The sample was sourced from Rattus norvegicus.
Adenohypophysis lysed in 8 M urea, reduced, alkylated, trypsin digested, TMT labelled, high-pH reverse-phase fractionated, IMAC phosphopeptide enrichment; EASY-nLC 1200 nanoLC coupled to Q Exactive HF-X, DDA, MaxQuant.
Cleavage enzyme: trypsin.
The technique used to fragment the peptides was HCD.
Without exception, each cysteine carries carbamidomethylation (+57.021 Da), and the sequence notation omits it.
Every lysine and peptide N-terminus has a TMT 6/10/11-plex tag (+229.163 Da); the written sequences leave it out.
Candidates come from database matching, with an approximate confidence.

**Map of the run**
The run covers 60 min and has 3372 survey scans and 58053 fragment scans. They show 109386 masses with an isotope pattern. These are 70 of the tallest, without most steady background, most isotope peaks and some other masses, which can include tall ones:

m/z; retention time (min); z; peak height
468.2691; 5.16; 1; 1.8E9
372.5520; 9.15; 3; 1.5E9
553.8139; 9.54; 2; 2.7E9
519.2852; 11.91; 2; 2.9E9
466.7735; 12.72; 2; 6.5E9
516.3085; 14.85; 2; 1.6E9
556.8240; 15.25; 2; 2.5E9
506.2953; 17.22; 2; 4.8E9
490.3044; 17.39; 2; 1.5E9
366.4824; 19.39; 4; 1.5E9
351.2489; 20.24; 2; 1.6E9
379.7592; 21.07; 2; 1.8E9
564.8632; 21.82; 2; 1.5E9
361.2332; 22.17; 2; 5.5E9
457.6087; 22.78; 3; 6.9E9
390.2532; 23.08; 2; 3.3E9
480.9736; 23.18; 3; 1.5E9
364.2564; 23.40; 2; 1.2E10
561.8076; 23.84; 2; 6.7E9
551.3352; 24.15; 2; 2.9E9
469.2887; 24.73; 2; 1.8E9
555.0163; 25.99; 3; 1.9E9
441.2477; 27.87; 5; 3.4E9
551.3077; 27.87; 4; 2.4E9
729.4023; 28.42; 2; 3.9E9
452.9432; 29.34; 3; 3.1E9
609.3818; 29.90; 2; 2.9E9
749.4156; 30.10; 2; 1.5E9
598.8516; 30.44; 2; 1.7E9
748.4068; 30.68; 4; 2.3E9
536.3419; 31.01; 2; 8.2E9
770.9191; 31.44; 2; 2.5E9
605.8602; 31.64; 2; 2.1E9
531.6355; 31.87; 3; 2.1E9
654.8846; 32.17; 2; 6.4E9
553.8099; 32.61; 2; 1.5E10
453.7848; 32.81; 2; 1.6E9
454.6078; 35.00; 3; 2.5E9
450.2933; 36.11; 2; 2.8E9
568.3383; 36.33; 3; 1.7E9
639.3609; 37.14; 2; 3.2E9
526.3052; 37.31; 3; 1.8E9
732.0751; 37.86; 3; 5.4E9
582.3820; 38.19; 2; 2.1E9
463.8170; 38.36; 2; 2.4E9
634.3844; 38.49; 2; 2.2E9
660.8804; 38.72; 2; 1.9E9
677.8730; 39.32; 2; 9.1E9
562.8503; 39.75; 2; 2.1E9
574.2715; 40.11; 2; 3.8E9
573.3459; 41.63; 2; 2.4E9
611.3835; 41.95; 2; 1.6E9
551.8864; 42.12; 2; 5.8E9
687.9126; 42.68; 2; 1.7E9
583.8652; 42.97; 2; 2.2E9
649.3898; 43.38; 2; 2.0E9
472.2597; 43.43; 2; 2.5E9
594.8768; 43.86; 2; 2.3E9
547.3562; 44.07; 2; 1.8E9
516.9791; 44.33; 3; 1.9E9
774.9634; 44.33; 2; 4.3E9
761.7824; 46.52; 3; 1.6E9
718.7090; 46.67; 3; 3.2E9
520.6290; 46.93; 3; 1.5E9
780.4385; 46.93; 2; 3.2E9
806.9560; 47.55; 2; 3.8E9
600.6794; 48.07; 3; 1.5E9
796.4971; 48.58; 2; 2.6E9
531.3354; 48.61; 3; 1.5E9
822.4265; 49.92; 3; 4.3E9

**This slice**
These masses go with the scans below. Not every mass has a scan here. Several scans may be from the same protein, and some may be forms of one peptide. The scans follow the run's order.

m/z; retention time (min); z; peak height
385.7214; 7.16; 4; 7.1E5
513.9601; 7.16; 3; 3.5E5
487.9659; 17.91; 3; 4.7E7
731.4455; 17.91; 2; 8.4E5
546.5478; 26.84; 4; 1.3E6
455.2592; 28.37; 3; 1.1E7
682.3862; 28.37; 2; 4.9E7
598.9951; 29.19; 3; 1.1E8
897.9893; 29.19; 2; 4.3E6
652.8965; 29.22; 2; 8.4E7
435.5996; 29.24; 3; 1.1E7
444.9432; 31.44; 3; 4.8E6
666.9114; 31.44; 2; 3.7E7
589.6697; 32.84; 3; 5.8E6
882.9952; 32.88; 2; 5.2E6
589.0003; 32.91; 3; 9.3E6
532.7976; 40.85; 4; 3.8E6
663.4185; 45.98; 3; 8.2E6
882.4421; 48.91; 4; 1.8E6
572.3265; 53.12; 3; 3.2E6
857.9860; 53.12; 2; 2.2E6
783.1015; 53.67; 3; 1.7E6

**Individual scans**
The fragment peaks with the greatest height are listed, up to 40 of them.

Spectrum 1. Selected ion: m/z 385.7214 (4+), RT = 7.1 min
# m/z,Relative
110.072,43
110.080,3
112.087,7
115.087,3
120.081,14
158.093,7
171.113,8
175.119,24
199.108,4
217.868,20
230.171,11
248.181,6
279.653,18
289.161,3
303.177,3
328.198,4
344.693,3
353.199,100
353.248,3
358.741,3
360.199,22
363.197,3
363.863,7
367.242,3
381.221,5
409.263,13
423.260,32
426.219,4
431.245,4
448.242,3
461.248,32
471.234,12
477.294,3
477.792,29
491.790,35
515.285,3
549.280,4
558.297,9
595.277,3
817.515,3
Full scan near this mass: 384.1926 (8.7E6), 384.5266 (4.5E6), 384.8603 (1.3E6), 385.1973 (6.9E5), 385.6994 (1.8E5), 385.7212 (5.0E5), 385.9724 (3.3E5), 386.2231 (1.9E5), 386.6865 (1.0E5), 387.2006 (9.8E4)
What each peak is:
* 175.119 = y1
* 303.177 = y3
* 360.199 = y4
* 461.248 = y5
* 558.297 = y6
* 279.653 = y6++
* 358.741 = b2++
* 423.260 = b3++
* 491.790 = b4++
* 328.198 = b4+++
* 158.093 = y1-NH3
* 817.515 = a3
* 381.221 = parent-H2O++++
* 171.113 = int(PT-CO)
* 199.108 = int(PT)
* 110.072 = immonium H
* 112.087 = immonium R-NH3
* 230.171 = intact tag
Proposed peptide: EKEHPTGGAR, 99%

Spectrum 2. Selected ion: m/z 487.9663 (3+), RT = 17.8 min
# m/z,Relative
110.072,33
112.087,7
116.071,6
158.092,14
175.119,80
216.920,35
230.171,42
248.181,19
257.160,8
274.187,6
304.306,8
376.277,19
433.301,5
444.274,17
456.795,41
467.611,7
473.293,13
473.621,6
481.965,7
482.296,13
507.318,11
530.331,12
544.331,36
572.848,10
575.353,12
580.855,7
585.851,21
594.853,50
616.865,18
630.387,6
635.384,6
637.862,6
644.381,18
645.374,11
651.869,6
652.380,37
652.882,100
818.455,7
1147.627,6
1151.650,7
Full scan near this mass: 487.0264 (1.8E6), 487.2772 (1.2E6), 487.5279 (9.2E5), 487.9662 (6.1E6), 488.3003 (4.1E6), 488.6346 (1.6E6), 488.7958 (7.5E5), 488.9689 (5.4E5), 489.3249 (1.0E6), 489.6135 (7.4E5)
What each peak is:
* 175.119 = y1
* 274.187 = y2
* 575.353 = y5
* 444.274 = b4++
* 544.331 = b6++
* 594.853 = b7++
* 644.381 = b8++
* 158.092 = y1-NH3
* 257.160 = y2-NH3
* 585.851 = b7-H2O++
* 635.384 = b8-H2O++
* 481.965 = parent-H2O+++
* 482.296 = parent-NH3+++
* 112.087 = immonium R-NH3
* 230.171 = intact tag
Proposed peptide: GKNESLTVR, 90%

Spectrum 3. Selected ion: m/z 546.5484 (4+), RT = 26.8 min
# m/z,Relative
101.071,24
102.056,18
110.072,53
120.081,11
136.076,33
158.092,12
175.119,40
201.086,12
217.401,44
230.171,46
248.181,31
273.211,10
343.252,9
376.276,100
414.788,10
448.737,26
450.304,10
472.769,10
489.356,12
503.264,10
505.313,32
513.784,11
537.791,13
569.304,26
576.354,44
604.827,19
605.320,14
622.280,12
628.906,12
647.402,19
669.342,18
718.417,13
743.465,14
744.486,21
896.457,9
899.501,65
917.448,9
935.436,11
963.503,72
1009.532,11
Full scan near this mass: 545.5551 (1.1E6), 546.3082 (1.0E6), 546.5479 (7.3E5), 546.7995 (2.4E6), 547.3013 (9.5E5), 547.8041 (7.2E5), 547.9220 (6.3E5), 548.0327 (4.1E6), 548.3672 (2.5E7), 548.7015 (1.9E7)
What each peak is:
* 376.276 = y1
* 505.313 = y2
* 576.354 = y3
* 647.402 = y4
* 718.417 = y5
* 896.457 = b5
* 448.737 = b5++
* 1009.532 = b6
* 569.304 = b7++
* 604.827 = b8++
* 669.342 = b9++
* 101.071 = immonium Q
* 102.056 = immonium E
* 110.072 = immonium H
* 230.171 = intact tag
Proposed peptide: HLCQQLQAEQAAAEK, 99%

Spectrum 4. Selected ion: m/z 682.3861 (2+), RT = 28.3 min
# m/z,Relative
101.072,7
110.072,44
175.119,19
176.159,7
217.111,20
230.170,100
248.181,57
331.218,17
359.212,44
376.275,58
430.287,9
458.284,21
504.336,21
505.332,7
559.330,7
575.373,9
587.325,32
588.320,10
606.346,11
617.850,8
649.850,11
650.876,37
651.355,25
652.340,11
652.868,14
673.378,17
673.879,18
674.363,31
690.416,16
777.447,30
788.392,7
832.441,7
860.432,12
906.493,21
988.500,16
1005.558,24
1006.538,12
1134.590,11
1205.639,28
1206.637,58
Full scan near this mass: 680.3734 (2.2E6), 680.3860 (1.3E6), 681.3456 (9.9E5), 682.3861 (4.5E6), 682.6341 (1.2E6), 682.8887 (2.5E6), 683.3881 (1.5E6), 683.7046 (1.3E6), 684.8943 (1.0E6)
What each peak is:
* 376.275 = y1
* 504.336 = y2
* 690.416 = y3
* 777.447 = y4
* 906.493 = y5
* 1005.558 = y6
* 359.212 = b1
* 458.284 = b2
* 587.325 = b3
* 674.363 = b4
* 860.432 = b5
* 988.500 = b6
* 331.218 = a1
* 430.287 = a2
* 559.330 = a3
* 832.441 = a5
* 673.378 = parent-H2O++
* 673.879 = parent-NH3++
* 101.072 = immonium Q
* 230.170 = intact tag
Proposed peptide: EVESWQK, 99%

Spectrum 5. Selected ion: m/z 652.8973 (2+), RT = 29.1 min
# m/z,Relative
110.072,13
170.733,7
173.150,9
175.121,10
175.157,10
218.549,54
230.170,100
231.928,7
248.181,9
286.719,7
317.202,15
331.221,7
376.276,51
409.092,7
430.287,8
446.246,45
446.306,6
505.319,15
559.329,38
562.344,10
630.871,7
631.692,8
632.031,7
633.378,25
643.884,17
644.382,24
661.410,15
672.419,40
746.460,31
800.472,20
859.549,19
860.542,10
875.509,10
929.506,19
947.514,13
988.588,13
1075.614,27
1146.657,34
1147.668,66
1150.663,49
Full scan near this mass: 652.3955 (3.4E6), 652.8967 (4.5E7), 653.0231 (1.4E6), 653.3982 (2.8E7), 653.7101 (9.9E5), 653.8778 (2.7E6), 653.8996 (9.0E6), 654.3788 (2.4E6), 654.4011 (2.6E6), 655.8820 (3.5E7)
What each peak is:
* 376.276 = y1
* 505.319 = y2
* 633.378 = y3
* 746.460 = y4
* 859.549 = y5
* 988.588 = y6
* 317.202 = b1
* 446.246 = b2
* 559.329 = b3
* 672.419 = b4
* 800.472 = b5
* 929.506 = b6
* 643.884 = parent-H2O++
* 644.382 = parent-NH3++
* 230.170 = intact tag
Proposed peptide: SEILQEK, 85%; alternatively SELLQEK, 5%; alternatively SELIQEK, 5%

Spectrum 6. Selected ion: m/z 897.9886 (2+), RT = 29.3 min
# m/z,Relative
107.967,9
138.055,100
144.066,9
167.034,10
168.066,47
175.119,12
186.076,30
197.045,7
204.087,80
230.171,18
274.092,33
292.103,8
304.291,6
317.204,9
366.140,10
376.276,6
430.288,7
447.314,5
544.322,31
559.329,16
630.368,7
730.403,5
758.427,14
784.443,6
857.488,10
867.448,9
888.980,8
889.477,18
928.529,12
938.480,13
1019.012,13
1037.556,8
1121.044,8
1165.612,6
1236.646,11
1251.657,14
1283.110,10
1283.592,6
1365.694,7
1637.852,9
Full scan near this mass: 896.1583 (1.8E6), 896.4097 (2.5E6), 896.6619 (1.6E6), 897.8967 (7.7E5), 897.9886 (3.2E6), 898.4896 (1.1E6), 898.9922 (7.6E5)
What each peak is:
* 175.119 = y1
* 544.322 = y4
* 867.448 = y7
* 938.480 = y8
* 1037.556 = y9
* 1165.612 = y10
* 1236.646 = y11
* 1365.694 = y12
* 317.204 = b1
* 430.288 = b2
* 559.329 = b3
* 630.368 = b4
* 758.427 = b5
* 857.488 = b6
* 928.529 = b7
* 1251.657 = b10
* 888.980 = parent-H2O++
* 889.477 = parent-NH3++
* 230.171 = intact tag
Proposed peptide: SLEAQVAHADQQLR, 99%

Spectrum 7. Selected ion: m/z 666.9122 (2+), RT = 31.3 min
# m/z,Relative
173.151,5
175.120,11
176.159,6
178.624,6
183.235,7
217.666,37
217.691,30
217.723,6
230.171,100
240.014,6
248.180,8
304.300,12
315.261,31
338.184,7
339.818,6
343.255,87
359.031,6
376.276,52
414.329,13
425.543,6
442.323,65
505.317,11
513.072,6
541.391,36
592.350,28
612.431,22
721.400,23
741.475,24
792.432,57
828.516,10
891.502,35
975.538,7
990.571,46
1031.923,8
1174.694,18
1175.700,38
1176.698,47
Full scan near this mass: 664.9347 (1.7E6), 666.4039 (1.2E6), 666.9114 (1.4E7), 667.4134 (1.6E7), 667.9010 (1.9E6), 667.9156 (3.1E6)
What each peak is:
* 376.276 = y1
* 505.317 = y2
* 592.350 = y3
* 721.400 = y4
* 792.432 = y5
* 891.502 = y6
* 990.571 = y7
* 343.255 = b1
* 442.323 = b2
* 541.391 = b3
* 612.431 = b4
* 741.475 = b5
* 828.516 = b6
* 315.261 = a1
* 414.329 = a2
* 230.171 = intact tag
Proposed peptide: LVVAESEK, 99%

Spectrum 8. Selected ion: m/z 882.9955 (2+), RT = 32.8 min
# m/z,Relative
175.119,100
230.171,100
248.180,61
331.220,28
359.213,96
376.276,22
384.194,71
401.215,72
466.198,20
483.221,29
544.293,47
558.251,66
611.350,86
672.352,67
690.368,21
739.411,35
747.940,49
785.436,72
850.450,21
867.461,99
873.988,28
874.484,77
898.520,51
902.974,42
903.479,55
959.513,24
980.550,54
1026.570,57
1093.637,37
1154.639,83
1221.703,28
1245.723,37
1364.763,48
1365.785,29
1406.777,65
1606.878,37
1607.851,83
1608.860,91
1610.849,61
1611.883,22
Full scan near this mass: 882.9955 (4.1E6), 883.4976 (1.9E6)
What each peak is:
* 175.119 = y1
* 401.215 = y3
* 611.350 = y5
* 739.411 = y6
* 867.461 = y7
* 980.550 = y8
* 1093.637 = y9
* 1221.703 = y10
* 1406.777 = y12
* 359.213 = b1
* 544.293 = b3
* 672.352 = b4
* 785.436 = b5
* 898.520 = b6
* 1026.570 = b7
* 1154.639 = b8
* 1364.763 = b10
* 850.450 = y7-NH3
* 331.220 = a1
* 873.988 = parent-H2O++
* 874.484 = parent-NH3++
* 230.171 = intact tag
Proposed peptide: EGQQILQQPLPER, 99%

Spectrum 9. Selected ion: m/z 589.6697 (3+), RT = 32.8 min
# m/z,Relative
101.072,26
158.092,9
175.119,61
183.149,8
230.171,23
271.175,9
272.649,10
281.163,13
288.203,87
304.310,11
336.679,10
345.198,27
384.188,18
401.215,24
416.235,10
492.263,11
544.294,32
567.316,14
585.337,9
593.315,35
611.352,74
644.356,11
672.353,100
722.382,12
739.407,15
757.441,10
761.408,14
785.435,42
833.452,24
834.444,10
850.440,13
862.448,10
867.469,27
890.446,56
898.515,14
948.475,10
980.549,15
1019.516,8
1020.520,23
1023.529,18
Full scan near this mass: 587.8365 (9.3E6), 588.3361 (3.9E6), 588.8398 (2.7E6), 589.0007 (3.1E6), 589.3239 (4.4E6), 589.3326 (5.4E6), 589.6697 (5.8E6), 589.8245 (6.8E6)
What each peak is:
* 175.119 = y1
* 401.215 = y3
* 611.352 = y5
* 739.407 = y6
* 867.469 = y7
* 980.549 = y8
* 416.235 = b2
* 544.294 = b3
* 672.353 = b4
* 785.435 = b5
* 898.515 = b6
* 158.092 = y1-NH3
* 384.188 = y3-NH3
* 722.382 = y6-NH3
* 850.440 = y7-NH3
* 644.356 = a4
* 757.441 = a5
* 101.072 = immonium Q
* 230.171 = intact tag
Proposed peptide: EGQQILQQPLPER isolated at M+2, 99%

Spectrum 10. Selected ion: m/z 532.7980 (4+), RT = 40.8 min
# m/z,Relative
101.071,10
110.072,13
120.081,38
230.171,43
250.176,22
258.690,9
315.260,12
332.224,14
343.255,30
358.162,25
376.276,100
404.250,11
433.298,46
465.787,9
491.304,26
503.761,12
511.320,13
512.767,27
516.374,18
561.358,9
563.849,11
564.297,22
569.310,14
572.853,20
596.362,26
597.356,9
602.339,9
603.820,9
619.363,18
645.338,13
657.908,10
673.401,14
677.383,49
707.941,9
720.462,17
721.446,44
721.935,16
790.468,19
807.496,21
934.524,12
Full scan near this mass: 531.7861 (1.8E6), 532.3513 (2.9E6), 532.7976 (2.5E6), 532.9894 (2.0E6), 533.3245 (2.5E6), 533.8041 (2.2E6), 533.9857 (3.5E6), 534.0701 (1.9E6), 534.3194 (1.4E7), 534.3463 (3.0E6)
What each peak is:
* 376.276 = y1
* 491.304 = y2
* 619.363 = y3
* 512.767 = b7++
* 569.310 = b8++
* 602.339 = y3-NH3
* 503.761 = b7-H2O++
* 603.820 = b9-H2O++
* 101.071 = immonium Q
* 110.072 = immonium H
* 230.171 = intact tag
Proposed peptide: QAHLESELSTALQDK, 90%

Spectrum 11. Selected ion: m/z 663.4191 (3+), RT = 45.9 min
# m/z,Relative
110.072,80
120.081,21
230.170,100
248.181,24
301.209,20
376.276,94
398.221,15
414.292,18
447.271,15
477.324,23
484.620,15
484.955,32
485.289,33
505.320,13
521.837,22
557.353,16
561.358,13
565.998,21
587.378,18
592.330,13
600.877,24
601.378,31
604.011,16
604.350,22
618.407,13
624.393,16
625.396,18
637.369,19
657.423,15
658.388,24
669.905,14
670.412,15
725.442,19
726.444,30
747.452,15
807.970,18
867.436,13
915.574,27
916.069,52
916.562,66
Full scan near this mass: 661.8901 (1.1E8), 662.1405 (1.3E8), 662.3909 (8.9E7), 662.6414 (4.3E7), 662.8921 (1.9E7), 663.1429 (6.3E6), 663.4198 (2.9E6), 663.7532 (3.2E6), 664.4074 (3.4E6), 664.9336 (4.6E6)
What each peak is:
* 376.276 = y1
* 301.209 = b1
* 414.292 = b2
* 670.412 = b4
* 600.877 = y6-NH3++
* 657.423 = parent-H2O+++
* 230.170 = intact tag
* 601.378 = y6-NH3++ isotope
Proposed peptide: ALQQTLEELKK, 90%

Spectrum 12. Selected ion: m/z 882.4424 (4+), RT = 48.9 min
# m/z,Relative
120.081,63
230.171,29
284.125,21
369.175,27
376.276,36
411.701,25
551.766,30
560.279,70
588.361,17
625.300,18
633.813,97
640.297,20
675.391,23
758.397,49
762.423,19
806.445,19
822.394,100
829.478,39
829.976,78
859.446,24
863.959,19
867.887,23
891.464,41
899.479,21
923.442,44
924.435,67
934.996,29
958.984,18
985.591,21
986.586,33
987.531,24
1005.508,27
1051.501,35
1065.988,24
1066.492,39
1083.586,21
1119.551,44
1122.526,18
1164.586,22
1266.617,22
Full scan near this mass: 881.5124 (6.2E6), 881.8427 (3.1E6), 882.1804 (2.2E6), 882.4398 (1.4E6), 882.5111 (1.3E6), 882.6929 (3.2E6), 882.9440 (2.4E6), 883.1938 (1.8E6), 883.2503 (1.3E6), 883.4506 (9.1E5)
What each peak is:
* 822.394 = y6
* 411.701 = y6++
* 923.442 = y7
* 1051.501 = y8
* 1164.586 = y9
* 958.984 = y17++
* 588.361 = b4
* 675.391 = b5
* 762.423 = b6
* 891.464 = b7
* 1005.508 = b8
* 1119.551 = b9
* 1266.617 = b10
* 758.397 = y6-CH4SO
* 859.446 = y7-CH4SO
* 120.081 = immonium F
* 230.171 = intact tag
Proposed peptide: IASSSSENNFLSGSPSSPVGDILQTPQFQM[+15.9949]R, 90%

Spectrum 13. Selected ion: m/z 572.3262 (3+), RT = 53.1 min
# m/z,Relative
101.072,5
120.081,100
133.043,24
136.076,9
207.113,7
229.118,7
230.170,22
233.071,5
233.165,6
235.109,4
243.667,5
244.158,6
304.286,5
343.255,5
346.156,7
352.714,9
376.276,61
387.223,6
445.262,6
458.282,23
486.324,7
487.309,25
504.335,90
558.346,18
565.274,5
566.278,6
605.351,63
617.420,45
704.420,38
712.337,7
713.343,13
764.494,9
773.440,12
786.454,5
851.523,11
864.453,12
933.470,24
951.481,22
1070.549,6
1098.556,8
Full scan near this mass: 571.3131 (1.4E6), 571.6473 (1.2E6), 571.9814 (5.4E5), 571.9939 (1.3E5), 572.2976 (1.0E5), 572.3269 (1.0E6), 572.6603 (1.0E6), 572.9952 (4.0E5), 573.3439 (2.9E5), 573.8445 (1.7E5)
What each peak is:
* 376.276 = y1
* 504.335 = y2
* 617.420 = y3
* 764.494 = y4
* 851.523 = y5
* 343.255 = b1
* 458.282 = b2
* 605.351 = b3
* 704.420 = b4
* 864.453 = b5
* 951.481 = b6
* 1098.556 = b7
* 486.324 = y2-H2O
* 487.309 = y2-NH3
* 244.158 = y2-NH3++
* 933.470 = b6-H2O
* 207.113 = int(SF-CO)
* 235.109 = int(SF)
* 101.072 = immonium Q
* 120.081 = immonium F
* 133.043 = immonium C(cam)
* 230.170 = intact tag
Proposed peptide: LDFVCSFLQK, 99%

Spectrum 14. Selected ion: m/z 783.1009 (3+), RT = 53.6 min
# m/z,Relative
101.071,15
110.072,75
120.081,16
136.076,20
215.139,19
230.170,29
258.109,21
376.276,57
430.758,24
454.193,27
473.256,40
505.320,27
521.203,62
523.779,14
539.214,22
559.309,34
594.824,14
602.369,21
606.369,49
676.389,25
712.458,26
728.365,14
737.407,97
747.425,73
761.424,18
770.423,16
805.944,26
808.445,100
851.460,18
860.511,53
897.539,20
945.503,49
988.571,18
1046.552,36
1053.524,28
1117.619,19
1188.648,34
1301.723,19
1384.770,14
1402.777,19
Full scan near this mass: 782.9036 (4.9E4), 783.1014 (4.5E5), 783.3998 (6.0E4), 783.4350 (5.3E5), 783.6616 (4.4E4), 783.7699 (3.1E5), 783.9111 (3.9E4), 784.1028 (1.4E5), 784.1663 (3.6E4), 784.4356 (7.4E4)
What each peak is:
* 376.276 = y1
* 505.320 = y2
* 606.369 = y3
* 737.407 = y4
* 808.445 = y5
* 945.503 = y6
* 473.256 = y6++
* 1046.552 = y7
* 523.779 = y7++
* 676.389 = b4
* 747.425 = b5
* 860.511 = b6
* 988.571 = b7
* 1117.619 = b8
* 1188.648 = b9
* 1301.723 = b10
* 1402.777 = b11
* 770.423 = b12++
* 805.944 = b13++
* 1384.770 = b11-H2O
* 761.424 = b12-H2O++
* 215.139 = int(LT)
* 258.109 = int(QE)
* 101.071 = immonium Q
* 110.072 = immonium H
* 120.081 = immonium F
* 230.170 = intact tag
Proposed peptide: VEFAALQEALTHAMTEK, 99%

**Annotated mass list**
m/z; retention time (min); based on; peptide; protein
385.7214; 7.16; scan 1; EKEHPTGGAR; Numa1
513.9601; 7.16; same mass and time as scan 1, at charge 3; EKEHPTGGAR; Numa1
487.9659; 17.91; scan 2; GKNESLTVR; Numa1
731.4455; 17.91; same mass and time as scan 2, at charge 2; GKNESLTVR; Numa1
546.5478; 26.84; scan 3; HLCQQLQAEQAAAEK; Numa1
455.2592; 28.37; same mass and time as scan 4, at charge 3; EVESWQK; Numa1
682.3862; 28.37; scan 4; EVESWQK; Numa1
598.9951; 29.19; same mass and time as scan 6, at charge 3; SLEAQVAHADQQLR; Numa1
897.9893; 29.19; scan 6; SLEAQVAHADQQLR; Numa1
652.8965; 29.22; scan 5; SEILQEK; Numa1
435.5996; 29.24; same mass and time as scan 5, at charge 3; SEILQEK; Numa1
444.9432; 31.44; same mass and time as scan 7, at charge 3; LVVAESEK; Numa1
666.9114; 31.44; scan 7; LVVAESEK; Numa1
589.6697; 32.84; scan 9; EGQQILQQPLPER isolated at M+2; Numa1
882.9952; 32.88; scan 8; EGQQILQQPLPER; Numa1
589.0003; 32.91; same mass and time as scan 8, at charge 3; EGQQILQQPLPER; Numa1
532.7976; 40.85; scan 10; QAHLESELSTALQDK; Numa1
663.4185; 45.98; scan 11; ALQQTLEELKK; Numa1
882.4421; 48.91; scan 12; IASSSSENNFLSGSPSSPVGDILQTPQFQM[+15.9949]R; Numa1
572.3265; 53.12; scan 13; LDFVCSFLQK; Numa1
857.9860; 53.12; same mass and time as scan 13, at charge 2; LDFVCSFLQK; Numa1
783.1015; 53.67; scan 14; VEFAALQEALTHAMTEK; Numa1

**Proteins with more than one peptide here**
- Scans 1, 2, 3, 4, 5, 6, 7, 8, 9, 10, 11, 12, 13 and 14: 13 peptides of Nuclear mitotic apparatus protein 1 (Numa1, F1LW91). These scans cover residues 48-70, 185-215, 281-289, 357-371, 378-384, 803-809, 1030-1046, 1069-1079, 1081-1090, 1248-1255, 1359-1373 and 1676-1689 of its 2106 residues.